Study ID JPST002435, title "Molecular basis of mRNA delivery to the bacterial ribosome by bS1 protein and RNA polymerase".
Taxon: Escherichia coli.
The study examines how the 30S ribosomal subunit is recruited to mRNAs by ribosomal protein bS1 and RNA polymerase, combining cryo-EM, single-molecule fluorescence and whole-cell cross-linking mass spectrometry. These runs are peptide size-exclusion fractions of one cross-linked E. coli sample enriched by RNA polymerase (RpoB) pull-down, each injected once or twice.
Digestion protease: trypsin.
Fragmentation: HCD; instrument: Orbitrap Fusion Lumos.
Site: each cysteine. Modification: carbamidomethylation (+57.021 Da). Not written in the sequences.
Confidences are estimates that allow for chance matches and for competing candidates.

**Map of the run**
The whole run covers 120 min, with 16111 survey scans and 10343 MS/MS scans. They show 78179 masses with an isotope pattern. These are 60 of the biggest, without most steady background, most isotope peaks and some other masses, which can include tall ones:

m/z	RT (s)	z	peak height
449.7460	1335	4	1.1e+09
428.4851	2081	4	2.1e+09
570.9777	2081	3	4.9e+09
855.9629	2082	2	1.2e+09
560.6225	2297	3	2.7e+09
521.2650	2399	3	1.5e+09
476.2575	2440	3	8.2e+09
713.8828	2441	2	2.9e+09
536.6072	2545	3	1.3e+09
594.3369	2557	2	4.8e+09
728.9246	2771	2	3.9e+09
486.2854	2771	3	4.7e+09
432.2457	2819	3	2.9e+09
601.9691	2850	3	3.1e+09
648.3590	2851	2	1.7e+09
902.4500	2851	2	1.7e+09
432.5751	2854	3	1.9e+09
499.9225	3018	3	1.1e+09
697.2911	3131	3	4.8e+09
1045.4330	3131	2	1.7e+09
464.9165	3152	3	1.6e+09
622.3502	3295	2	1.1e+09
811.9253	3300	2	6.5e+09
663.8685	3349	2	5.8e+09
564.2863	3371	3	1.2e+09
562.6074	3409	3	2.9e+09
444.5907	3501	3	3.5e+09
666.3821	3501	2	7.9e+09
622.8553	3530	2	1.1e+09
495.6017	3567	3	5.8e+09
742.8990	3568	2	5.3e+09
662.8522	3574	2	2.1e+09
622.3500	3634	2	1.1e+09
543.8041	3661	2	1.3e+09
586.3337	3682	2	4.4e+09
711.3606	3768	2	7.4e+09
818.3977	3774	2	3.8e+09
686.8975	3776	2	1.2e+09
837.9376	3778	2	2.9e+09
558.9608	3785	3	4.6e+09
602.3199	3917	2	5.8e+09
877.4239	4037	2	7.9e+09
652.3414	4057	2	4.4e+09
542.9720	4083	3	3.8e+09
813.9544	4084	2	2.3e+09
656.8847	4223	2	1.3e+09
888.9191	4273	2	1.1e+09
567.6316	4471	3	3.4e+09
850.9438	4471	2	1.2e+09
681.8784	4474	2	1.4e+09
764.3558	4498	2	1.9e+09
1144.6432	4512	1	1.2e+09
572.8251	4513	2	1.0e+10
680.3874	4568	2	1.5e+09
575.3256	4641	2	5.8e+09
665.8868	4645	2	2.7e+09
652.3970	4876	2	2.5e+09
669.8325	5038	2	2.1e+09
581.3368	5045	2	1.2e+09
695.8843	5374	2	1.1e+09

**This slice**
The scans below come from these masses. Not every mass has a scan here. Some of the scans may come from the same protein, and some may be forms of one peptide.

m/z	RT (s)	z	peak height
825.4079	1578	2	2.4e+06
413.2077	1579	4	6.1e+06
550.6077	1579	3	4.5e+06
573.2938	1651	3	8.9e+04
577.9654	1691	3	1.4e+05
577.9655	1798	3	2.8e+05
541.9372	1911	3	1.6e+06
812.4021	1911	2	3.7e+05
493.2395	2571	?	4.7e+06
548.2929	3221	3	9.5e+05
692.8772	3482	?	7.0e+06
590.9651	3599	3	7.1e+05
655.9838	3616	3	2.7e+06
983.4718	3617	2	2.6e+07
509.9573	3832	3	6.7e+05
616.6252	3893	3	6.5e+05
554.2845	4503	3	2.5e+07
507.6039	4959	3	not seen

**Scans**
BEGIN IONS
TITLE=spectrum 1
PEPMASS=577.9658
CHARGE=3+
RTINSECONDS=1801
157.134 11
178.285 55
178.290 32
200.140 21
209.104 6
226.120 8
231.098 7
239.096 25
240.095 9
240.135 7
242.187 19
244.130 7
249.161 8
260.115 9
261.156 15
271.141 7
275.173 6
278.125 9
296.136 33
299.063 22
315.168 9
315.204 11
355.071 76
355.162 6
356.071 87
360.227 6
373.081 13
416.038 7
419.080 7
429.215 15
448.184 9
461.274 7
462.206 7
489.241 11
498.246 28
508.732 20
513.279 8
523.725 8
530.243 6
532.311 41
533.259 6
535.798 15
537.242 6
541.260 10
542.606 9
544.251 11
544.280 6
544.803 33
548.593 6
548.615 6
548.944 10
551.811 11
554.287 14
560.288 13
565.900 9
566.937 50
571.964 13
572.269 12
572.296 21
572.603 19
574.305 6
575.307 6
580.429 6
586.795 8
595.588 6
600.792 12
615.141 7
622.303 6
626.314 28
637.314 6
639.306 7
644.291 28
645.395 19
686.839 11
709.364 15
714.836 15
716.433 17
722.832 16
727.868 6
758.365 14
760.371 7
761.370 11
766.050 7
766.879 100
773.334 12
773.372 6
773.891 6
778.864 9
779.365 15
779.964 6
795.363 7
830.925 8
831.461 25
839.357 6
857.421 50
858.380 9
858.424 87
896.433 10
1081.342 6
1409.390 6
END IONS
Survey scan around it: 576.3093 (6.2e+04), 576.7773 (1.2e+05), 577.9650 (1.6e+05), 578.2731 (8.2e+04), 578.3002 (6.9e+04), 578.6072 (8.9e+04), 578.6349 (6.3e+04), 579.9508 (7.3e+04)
Leading candidate: AKDE[Methyl]ADEKDAIATVNK (confidence 0.65) or AKDEAD[Methyl]EKDAIATVNK (confidence 0.25)
Matched peaks for the first candidate: 766.879 y(14)++, 532.311 y(5), 544.803 y(10)++, 644.291 b(6), 831.461 y(8), 200.140 b(2), 572.296 prec-NH3+++, 508.732 b(9)++, 645.395 y(6), 716.433 y(7), 261.156 y(2), 535.798 y(10)-H2O++, 709.364 y(13)++, 554.287 y(15)+++, 758.365 y(14)-NH3++, 571.964 prec-H2O+++, 773.334 b(7), 600.792 b(11)++, 686.839 b(13)++, 544.251 b(10)++, 315.168 b(3), 830.925 y(15)++, 461.274 y(4), 244.130 y(2)-NH3, 360.227 y(3)

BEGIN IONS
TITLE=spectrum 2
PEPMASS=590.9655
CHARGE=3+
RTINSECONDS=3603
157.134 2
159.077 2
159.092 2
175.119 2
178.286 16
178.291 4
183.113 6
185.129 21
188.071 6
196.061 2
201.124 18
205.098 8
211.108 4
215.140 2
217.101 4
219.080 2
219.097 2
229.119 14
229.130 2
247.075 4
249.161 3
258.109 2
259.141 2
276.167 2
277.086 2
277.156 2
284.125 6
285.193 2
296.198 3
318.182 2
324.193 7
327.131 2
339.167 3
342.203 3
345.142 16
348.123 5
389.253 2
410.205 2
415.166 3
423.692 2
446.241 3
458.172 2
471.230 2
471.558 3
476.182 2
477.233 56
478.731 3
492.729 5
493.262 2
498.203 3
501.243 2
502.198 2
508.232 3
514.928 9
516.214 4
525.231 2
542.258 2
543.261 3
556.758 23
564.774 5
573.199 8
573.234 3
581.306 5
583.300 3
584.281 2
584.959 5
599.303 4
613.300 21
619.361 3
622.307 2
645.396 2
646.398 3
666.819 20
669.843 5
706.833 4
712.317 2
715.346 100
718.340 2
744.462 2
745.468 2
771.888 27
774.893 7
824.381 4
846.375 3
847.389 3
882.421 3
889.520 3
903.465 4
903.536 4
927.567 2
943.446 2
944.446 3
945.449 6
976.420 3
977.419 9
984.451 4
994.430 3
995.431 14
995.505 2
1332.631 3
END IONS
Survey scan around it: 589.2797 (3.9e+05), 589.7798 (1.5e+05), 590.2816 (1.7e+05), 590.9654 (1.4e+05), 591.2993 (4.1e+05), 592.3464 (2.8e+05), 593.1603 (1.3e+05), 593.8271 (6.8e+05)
Leading candidate: EVLPPQHNCLHQLW (confidence 0.99)
Matched peaks: 715.346 y(11)++, 477.233 y(11)+++, 771.888 y(12)++, 666.819 y(10)++, 201.124 a(2), 229.119 b(2), 514.928 y(12)+++, 205.098 y(1), 324.193 b(3)-H2O, 774.893 b(13)-H2O++, 584.959 prec-H2O+++, 706.833 y(11)-NH3++, 211.108 b(2)-H2O, 1332.631 y(10), 446.241 y(3), 342.203 b(3), 583.300 y(4), 318.182 y(2), 159.092 W immonium

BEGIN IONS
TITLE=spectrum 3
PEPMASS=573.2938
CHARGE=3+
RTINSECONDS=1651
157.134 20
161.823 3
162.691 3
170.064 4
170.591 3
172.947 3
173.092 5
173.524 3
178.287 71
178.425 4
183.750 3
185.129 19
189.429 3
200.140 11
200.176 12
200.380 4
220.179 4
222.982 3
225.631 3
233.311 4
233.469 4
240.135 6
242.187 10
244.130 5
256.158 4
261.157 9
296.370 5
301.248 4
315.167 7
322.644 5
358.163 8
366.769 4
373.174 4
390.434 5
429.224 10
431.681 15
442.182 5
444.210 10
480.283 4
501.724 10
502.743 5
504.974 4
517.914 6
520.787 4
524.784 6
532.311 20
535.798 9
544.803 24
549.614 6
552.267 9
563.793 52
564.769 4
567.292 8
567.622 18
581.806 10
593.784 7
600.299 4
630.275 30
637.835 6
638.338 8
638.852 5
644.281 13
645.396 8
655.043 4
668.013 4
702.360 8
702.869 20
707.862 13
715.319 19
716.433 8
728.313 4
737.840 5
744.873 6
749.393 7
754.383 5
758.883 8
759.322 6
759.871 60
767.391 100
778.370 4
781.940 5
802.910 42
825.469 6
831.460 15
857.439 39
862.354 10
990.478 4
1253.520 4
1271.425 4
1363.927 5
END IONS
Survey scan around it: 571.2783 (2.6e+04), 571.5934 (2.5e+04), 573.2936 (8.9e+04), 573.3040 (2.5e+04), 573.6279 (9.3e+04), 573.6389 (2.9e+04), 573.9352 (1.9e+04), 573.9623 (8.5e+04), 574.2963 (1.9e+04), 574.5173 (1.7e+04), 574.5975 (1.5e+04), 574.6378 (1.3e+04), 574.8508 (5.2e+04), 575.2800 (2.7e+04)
Leading candidate: AKDEADEKDAIATVNK (confidence 0.99)
Matched peaks: 759.871 y(14)++, 630.275 b(6), 544.803 y(10)++, 532.311 y(5), 567.622 prec-NH3+++, 831.460 y(8), 200.140 b(2), 444.210 b(4), 501.724 b(9)++, 535.798 y(10)-H2O++, 261.157 y(2), 702.360 y(13)++, 567.292 prec-H2O+++, 645.396 y(6), 716.433 y(7), 638.338 y(12)++ isotope, 593.784 b(11)++, 315.167 b(3), 549.614 y(15)+++, 637.835 y(12)++, 759.322 b(7), 244.130 y(2)-NH3, 480.283 y(9)++, 373.174 internal-KDE

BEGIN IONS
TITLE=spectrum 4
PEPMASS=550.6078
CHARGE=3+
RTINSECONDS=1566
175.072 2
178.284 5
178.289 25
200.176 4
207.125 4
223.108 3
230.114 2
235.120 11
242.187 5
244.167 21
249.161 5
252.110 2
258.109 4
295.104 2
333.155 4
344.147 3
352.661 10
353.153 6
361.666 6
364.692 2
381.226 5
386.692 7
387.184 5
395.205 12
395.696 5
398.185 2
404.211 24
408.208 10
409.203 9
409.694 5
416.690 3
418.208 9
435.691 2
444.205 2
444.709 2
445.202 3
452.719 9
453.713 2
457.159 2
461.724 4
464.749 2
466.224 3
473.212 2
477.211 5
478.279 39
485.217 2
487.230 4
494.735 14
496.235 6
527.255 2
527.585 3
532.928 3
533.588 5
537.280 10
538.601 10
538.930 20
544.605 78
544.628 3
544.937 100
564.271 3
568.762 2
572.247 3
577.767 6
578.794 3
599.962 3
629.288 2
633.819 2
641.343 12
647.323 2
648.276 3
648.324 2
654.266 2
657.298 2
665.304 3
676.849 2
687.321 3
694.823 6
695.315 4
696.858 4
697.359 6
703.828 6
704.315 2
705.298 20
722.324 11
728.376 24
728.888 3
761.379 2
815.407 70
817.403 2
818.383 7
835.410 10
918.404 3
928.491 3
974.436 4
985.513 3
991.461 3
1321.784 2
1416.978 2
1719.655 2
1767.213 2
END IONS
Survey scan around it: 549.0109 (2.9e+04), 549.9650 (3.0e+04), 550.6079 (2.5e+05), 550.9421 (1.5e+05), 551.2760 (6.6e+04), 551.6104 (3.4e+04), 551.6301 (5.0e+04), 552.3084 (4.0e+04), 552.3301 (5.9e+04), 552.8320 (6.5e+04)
Leading candidate: QEVHGNGLSSYPHPK (confidence 0.99)
Matched peaks: 544.937 prec-NH3+++, 544.605 prec-H2O+++, 815.407 y(7), 478.279 y(4), 728.376 y(6), 244.167 y(2), 705.298 b(7)-NH3, 641.343 y(5), 235.120 internal-PH, 722.324 b(7), 352.661 b(7)-H2O++, 408.208 y(7)++, 835.410 b(8), 418.208 b(8)++, 452.719 b(9)-H2O++, 409.203 b(8)-H2O++, 818.383 b(8)-NH3, 496.235 b(10)-H2O++, 353.153 b(7)-NH3++, 361.666 b(7)++, 703.828 b(13)++, 694.823 b(13)-H2O++, 697.359 y(13)++ isotope, 577.767 b(11)-H2O++, 381.226 y(3), 409.694 b(8)-NH3++, 477.211 b(4)-NH3, 695.315 b(13)-NH3++, 461.724 b(9)++, 207.125 internal-PH-CO, 696.858 y(13)++, 258.109 b(2), 333.155 b(6)++, 665.304 b(6), 648.276 b(6)-NH3, 578.794 y(11)++, 991.461 b(10)-H2O, 928.491 y(8), 985.513 y(9), 464.749 y(8)++, 817.403 b(8)-H2O, 647.323 y(12)++, 364.692 y(6)++, 704.315 b(7)-H2O, 761.379 y(14)++, 230.114 a(2), 175.072 internal-SS, 485.217 internal-SYPH, 398.185 internal-YPH

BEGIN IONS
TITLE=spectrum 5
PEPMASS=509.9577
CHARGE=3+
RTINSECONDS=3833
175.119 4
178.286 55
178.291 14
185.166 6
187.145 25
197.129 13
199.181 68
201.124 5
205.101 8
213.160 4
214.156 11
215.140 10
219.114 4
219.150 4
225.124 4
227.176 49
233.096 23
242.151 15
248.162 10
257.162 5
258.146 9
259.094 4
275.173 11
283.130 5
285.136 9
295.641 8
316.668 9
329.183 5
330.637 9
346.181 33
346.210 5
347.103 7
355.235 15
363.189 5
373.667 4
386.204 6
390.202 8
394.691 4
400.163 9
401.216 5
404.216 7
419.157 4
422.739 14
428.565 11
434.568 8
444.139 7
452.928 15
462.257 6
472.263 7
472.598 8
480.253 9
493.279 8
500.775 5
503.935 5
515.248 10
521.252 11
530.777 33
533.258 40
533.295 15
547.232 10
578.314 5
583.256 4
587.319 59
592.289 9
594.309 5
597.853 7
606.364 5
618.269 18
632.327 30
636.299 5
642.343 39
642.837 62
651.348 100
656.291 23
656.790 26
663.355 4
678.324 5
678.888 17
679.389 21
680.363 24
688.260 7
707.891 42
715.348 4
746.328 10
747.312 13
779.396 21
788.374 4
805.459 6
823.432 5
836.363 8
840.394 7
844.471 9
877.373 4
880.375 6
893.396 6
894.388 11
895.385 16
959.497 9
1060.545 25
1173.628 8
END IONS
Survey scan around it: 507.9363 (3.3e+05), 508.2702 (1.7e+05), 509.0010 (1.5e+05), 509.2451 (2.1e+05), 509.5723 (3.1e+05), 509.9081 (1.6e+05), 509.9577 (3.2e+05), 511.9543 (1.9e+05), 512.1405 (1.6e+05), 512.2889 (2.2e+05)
Leading candidate: ILQITDTHLFAQK (confidence 0.99)
Matched peaks: 651.348 y(11)++, 199.181 a(2), 642.837 y(11)-NH3++, 587.319 y(10)++, 227.176 b(2), 707.891 y(12)++, 642.343 y(11)-H2O++, 530.777 y(9)++, 187.145 internal-IT-CO, 1060.545 y(9), 242.151 internal-LQ, 355.235 b(3), 422.739 y(7)++, 197.129 internal-IT-H2O, 214.156 internal-LQ-CO, 275.173 y(2), 215.140 internal-IT, 258.146 y(2)-NH3, 959.497 y(8), 480.253 y(8)++, 844.471 y(7), 493.279 y(4), 434.568 y(11)+++, 1173.628 y(10), 472.598 y(12)+++ isotope, 472.263 y(12)+++, 346.210 y(3), 606.364 y(5), 578.314 y(10)-H2O++, 257.162 y(2)-H2O, 329.183 y(3)-NH3, 219.114 internal-FA

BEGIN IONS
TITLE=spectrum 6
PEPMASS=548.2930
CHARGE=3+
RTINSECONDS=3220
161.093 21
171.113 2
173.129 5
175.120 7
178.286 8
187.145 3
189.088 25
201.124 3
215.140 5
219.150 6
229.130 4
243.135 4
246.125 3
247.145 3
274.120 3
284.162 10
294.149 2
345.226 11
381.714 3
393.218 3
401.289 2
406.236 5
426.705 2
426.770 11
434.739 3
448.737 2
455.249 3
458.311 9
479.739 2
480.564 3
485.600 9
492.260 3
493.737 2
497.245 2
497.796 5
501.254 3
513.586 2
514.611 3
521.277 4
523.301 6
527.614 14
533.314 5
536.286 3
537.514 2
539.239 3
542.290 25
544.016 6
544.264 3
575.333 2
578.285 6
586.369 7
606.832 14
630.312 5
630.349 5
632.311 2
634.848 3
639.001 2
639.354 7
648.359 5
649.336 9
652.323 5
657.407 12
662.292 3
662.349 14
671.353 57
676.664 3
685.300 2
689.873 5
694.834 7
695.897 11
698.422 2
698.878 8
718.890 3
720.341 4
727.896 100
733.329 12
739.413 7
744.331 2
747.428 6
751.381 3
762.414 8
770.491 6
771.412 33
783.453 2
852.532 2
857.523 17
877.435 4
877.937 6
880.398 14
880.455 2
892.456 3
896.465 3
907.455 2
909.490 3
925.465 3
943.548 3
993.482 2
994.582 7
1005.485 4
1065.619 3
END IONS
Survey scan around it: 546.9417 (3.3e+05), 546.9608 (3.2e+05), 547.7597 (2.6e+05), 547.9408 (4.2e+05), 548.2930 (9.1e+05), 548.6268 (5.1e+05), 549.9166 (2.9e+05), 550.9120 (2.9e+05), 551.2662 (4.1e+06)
Leading candidate: TSIEM[Oxidation]AHSLAQIGVR[Methyl] (confidence 0.65)
Matched peaks: 727.896 y(13)++, 671.353 y(12)++, 771.412 y(14)++, 189.088 b(2), 542.290 prec-H2O+++, 161.093 a(2), 857.523 y(8), 606.832 y(11)++, 662.349 y(12)-H2O++, 657.407 y(6), 345.226 y(3), 695.897 y(13)-CH4SO++, 284.162 b(3)-H2O, 458.311 y(4), 485.600 y(13)+++, 762.414 y(14)-H2O++, 739.413 y(14)-CH4SO++, 994.582 y(9), 639.354 y(12)-CH4SO++, 586.369 y(5), 770.491 y(7), 533.314 y(10)++, 497.796 y(9)++, 173.129 internal-SI-CO, 215.140 internal-IE-CO, 243.135 internal-IE, 1065.619 y(10), 718.890 y(13)-H2O++, 514.611 y(14)+++, 201.124 internal-SI, 493.737 b(9)++, 171.113 internal-IG

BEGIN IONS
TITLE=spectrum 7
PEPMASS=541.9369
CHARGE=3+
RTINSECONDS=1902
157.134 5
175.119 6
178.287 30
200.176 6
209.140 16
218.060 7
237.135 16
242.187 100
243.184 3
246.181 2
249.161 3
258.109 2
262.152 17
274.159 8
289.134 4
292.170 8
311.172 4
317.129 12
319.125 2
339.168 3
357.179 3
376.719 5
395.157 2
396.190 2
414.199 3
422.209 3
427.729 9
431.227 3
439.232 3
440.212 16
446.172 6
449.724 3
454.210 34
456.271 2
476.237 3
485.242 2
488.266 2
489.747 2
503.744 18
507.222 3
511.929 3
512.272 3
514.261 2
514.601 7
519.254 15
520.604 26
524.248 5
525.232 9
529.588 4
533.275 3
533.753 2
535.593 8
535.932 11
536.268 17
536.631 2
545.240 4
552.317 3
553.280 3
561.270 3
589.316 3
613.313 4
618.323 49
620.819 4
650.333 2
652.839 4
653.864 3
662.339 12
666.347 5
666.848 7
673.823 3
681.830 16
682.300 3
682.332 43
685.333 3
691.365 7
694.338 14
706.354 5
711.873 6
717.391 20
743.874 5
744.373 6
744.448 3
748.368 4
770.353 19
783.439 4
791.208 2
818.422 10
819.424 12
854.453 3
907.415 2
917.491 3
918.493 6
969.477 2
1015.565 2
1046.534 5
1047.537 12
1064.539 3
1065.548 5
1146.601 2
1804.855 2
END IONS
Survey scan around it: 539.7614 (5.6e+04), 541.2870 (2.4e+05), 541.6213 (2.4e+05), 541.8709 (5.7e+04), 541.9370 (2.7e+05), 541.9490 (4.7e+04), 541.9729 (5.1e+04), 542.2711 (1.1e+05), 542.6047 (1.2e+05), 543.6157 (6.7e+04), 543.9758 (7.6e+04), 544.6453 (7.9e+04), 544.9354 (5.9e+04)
Leading candidate: HVM[Oxidation]SIADHVVQESR (confidence 0.99)
Matched peaks: 618.323 y(5), 454.210 b(8)++, 520.604 prec-CH4SO+++, 717.391 y(6), 770.353 b(7), 503.744 b(9)++, 262.152 y(2), 536.268 prec-H2O+++ isotope, 209.140 a(2), 237.135 b(2), 681.830 b(12)++, 519.254 y(4), 694.338 y(12)++, 662.339 y(12)-CH4SO++, 535.932 prec-H2O+++, 427.729 y(7)++, 744.373 y(13)++ isotope, 175.119 y(1), 711.873 y(13)-CH4SO++, 743.874 y(13)++, 706.354 b(7)-CH4SO, 620.819 y(11)++, 339.168 internal-VQE-H2O, 553.280 b(10)++, 685.333 y(12)-H2O++, 854.453 y(7), 357.179 internal-VQE, 476.237 y(8)-H2O++, 907.415 b(8), 969.477 y(8), 485.242 y(8)++

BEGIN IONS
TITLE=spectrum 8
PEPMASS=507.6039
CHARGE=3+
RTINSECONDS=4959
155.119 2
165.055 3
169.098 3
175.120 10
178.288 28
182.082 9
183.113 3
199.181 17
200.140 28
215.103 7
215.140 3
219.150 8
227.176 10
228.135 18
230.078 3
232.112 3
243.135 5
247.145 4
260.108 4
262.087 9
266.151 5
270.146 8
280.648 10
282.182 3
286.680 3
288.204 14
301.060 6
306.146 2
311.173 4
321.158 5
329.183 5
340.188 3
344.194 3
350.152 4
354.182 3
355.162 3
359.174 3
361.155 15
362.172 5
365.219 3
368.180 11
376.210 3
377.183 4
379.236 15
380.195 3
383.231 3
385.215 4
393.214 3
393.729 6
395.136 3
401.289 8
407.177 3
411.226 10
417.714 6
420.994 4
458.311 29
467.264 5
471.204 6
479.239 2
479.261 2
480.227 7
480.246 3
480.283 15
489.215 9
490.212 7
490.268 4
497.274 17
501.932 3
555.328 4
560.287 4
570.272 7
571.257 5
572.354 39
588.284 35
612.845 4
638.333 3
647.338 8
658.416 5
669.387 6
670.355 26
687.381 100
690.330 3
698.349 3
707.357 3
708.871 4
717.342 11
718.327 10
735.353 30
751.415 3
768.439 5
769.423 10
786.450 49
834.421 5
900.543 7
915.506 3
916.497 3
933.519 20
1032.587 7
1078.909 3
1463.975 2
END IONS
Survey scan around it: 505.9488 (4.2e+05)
Leading candidate: NLTCVFVDNGLLR (confidence 0.99)
Matched peaks: 687.381 y(6), 786.450 y(7), 572.354 y(5), 588.284 b(5), 735.353 b(6), 458.311 y(4), 200.140 a(2), 670.355 y(6)-NH3, 933.519 y(8), 228.135 b(2), 199.181 internal-LL-CO, 361.155 internal-TCV, 288.204 y(2), 717.342 b(6)-H2O, 175.120 y(1), 227.176 internal-LL, 769.423 y(7)-NH3, 718.327 b(6)-NH3, 489.215 b(4), 262.087 internal-TC, 647.338 y(11)++, 219.150 internal-VF-CO, 401.289 y(3), 215.103 internal-VD, 1032.587 y(9), 570.272 b(5)-H2O, 393.729 y(7)++, 471.204 b(4)-H2O, 768.439 y(7)-H2O, 834.421 b(7), 329.183 b(3), 362.172 internal-FVD, 467.264 y(8)++, 571.257 b(5)-NH3, 247.145 internal-VF, 560.287 a(5), 311.173 b(3)-H2O, 260.108 internal-CV, 555.328 y(5)-NH3, 385.215 y(7)-NH3++, 215.140 internal-LT, 344.194 y(6)++, 638.333 y(11)-H2O++, 707.357 a(6), 501.932 prec-NH3+++, 916.497 y(8)-NH3, 286.680 y(5)++, 407.177 internal-CVF, 915.506 y(8)-H2O, 232.112 internal-CV-CO, 230.078 internal-DN

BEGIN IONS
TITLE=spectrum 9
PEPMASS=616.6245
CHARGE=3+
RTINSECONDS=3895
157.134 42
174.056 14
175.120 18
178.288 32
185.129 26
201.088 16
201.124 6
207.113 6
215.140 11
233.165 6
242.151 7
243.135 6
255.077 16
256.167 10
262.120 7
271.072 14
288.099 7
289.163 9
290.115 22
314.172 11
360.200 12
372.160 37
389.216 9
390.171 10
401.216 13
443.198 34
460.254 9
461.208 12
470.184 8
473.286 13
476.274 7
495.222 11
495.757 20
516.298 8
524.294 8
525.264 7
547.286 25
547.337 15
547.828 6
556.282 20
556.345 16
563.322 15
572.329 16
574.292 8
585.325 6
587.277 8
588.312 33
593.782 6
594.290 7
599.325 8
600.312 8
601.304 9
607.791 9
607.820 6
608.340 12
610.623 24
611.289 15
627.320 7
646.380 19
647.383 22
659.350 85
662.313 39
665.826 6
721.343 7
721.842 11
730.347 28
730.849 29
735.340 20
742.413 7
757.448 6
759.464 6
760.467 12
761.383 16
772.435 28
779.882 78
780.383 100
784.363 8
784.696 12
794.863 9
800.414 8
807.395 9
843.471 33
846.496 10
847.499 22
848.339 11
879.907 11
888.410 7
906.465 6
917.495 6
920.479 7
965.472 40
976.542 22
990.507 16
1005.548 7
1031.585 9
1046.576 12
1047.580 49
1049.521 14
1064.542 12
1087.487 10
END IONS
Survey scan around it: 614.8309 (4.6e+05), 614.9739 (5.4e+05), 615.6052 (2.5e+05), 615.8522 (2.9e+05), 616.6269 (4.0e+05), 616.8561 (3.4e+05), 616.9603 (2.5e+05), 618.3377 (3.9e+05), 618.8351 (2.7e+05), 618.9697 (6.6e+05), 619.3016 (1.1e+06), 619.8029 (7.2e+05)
Leading candidate: AW[Dioxidation]VEEHVGFVDSAVDR (confidence 0.90)
Matched peaks: 780.383 y(14)++ isotope, 779.882 y(14)++, 965.472 y(9), 662.313 y(6), 730.849 y(13)++ isotope, 730.347 y(13)++, 547.286 y(5), 610.623 prec-H2O+++, 290.115 b(2), 175.120 y(1), 761.383 y(7), 1064.542 y(10), 721.842 y(13)-H2O++ isotope, 495.222 internal-VEEH, 879.907 y(15)-H2O++, 1087.487 b(9), 460.254 y(4), 389.216 y(3), 601.304 y(11)++, 721.343 y(13)-H2O++, 262.120 a(2), 593.782 b(10)++, 665.826 y(12)++

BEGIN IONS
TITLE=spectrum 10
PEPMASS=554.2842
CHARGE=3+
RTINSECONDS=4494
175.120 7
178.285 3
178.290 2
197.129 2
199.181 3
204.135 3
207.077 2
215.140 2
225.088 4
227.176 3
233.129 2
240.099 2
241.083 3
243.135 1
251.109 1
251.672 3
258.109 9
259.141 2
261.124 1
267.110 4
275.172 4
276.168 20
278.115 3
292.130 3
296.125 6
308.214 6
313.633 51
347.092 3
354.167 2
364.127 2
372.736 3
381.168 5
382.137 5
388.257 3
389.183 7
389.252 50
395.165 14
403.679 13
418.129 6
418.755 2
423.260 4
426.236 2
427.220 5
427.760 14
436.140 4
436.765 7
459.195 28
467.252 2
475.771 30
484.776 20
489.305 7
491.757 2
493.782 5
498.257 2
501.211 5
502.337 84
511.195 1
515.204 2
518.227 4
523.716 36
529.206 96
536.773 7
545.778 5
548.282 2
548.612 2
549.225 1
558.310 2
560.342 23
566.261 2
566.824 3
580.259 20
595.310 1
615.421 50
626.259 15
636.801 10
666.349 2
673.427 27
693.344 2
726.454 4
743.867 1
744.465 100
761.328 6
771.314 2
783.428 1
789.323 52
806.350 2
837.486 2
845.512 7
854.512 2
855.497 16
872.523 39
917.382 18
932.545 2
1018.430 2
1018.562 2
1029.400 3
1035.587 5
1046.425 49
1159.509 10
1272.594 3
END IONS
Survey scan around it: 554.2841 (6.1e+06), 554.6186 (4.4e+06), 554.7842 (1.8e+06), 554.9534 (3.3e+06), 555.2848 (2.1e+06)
Leading candidate: HEDFPYQEILLTR (confidence 0.99)
Matched peaks: 744.465 y(6), 529.206 b(4), 502.337 y(4), 789.323 b(6), 313.633 b(5)++, 615.421 y(5), 389.252 y(3), 1046.425 b(8), 872.523 y(7), 523.716 b(8)++, 459.195 b(7)++, 276.168 y(2), 580.259 b(9)++, 917.382 b(7), 855.497 y(7)-NH3, 626.259 b(5), 395.165 b(6)++, 427.760 y(7)-H2O++, 1159.509 b(9), 636.801 b(10)++, 258.109 internal-QE, 436.765 y(7)++, 389.183 internal-PYQ, 175.120 y(1), 761.328 a(6), 308.214 y(5)++, 382.137 b(3), 1035.587 y(8), 501.211 a(4), 726.454 y(6)-H2O, 267.110 b(2), 518.227 internal-PYQE, 566.824 y(9)++, 1029.400 b(8)-NH3, 372.736 y(6)++, 251.672 y(4)++, 227.176 internal-IL, 1272.594 b(10), 199.181 internal-IL-CO, 292.130 internal-YQ, 548.612 prec-NH3+++, 259.141 y(2)-NH3, 1018.430 a(8), 854.512 y(7)-H2O, 548.282 prec-H2O+++, 233.129 internal-PY-CO, 515.204 b(8)-NH3++, 558.310 y(9)-NH3++, 693.344 b(11)++, 215.140 internal-LT, 771.314 b(6)-H2O, 1018.562 y(8)-NH3, 364.127 b(3)-H2O, 240.099 internal-QE-H2O, 197.129 internal-LT-H2O, 511.195 b(4)-H2O, 243.135 internal-EI, 743.867 b(12)++, 261.124 internal-PY

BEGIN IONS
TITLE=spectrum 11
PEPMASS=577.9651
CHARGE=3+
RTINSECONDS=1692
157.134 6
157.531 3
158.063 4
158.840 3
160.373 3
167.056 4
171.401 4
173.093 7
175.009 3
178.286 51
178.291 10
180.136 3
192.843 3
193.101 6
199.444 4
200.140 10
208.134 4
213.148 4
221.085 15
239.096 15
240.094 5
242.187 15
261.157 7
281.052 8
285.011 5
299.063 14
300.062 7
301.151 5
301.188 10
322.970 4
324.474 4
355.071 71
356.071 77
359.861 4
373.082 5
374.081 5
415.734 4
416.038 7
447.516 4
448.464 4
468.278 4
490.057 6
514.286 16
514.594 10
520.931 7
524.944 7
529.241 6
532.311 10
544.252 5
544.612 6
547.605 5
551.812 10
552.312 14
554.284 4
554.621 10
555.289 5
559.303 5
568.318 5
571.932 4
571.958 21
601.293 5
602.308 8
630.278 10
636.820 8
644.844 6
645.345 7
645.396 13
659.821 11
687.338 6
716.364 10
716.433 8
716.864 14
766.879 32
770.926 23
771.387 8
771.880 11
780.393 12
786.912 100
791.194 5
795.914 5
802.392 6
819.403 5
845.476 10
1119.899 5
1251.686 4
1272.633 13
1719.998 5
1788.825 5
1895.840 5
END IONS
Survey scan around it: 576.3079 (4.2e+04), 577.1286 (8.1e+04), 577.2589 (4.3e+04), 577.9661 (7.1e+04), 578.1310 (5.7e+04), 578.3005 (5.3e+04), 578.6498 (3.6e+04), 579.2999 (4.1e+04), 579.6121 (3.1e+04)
Leading candidate: unidentified

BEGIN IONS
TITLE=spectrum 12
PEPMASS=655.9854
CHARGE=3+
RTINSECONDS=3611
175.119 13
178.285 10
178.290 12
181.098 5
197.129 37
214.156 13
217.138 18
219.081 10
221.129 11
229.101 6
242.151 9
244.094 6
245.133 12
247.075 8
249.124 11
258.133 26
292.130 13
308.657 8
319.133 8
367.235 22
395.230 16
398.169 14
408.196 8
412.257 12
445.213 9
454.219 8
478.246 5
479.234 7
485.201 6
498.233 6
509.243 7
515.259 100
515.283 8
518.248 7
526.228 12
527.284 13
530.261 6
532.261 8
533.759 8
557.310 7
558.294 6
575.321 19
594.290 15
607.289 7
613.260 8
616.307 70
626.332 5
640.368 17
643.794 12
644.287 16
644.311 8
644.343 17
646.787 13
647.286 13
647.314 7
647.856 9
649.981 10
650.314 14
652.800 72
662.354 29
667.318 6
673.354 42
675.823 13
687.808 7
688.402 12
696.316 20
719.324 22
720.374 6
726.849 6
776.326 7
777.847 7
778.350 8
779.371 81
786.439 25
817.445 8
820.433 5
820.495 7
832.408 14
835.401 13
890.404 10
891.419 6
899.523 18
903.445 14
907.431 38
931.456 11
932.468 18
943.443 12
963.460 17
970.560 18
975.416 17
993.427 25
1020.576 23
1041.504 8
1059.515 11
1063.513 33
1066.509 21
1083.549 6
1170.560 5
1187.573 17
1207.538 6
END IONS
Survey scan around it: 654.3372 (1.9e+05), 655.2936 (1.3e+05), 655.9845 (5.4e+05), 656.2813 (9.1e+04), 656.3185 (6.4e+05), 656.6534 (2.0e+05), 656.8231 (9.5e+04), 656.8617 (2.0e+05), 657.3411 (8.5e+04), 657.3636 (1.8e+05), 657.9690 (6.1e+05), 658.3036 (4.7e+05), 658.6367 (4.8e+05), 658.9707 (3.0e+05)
Leading candidate: QIGIYSPN[Deamidated]GQQYTPQDR (confidence 0.98)
Matched peaks: 515.259 y(4), 779.371 y(6), 652.800 y(11)++, 616.307 y(5), 907.431 y(7), 662.354 b(6), 258.133 y(4)++, 696.316 y(12)++, 575.321 b(5), 1187.573 b(11), 644.343 b(6)-H2O, 395.230 b(4)-NH3, 644.287 y(11)-NH3++, 398.169 internal-PN[Deamidated]GQ, 650.314 prec-NH3+++, 175.119 y(1), 292.130 internal-QY, 214.156 a(2), 526.228 internal-PN[Deamidated]GQQ, 643.794 y(11)-H2O++, 412.257 b(4), 931.456 b(9), 1059.515 b(10), 890.404 y(7)-NH3, 649.981 prec-H2O+++, 242.151 b(2), 445.213 y(7)-H2O++, 778.350 y(13)++ isotope, 308.657 y(5)++, 1041.504 b(10)-H2O, 454.219 y(7)++, 557.310 b(5)-H2O, 777.847 y(13)++, 509.243 y(8)-H2O++, 518.248 y(8)++, 687.808 y(12)-NH3++, 1207.538 y(10), 244.094 internal-QD, 558.294 b(5)-NH3, 498.233 y(4)-NH3

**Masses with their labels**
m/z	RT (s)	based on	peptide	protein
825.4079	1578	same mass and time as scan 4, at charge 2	QEVHGNGLSSYPHPK	aceE
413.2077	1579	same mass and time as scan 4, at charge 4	QEVHGNGLSSYPHPK	aceE
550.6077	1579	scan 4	QEVHGNGLSSYPHPK	aceE
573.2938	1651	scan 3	AKDEADEKDAIATVNK	rpsA
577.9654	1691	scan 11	unknown	-
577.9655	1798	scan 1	AKDE[Methyl]ADEKDAIATVNK (site uncertain)	rpsA
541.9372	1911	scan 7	HVM[Oxidation]SIADHVVQESR	rsfS
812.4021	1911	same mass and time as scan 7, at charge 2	HVM[Oxidation]SIADHVVQESR	rsfS
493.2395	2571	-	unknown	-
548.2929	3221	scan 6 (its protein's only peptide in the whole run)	TSIEM[Oxidation]AHSLAQIGVR[Methyl] (uncertain)	DUF1382 family protein (A0A9Q6ZC99), if the peptide is right (rests on one peptide)
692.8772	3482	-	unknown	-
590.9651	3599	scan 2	EVLPPQHNCLHQLW	mprA
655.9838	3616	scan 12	QIGIYSPN[Deamidated]GQQYTPQDR	aceE
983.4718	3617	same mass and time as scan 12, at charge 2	QIGIYSPN[Deamidated]GQQYTPQDR	aceE
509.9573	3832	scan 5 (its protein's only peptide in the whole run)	ILQITDTHLFAQK	cpdA (rests on one peptide)
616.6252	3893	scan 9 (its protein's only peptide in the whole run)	AW[Dioxidation]VEEHVGFVDSAVDR	mtlD (rests on one peptide)
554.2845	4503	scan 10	HEDFPYQEILLTR	mprA
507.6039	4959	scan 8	NLTCVFVDNGLLR	guaA

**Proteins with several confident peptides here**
- Scans 2 and 10: 2 peptides of Transcriptional repressor MprA (mprA, P0ACS1). These scans cover residues 19-31 and 127-140 of its 176 residues.
- Scans 4 and 12: 2 peptides of Pyruvate dehydrogenase E1 component (aceE, P0AFG9). These scans cover residues 168-182 and 535-551 of its 887 residues.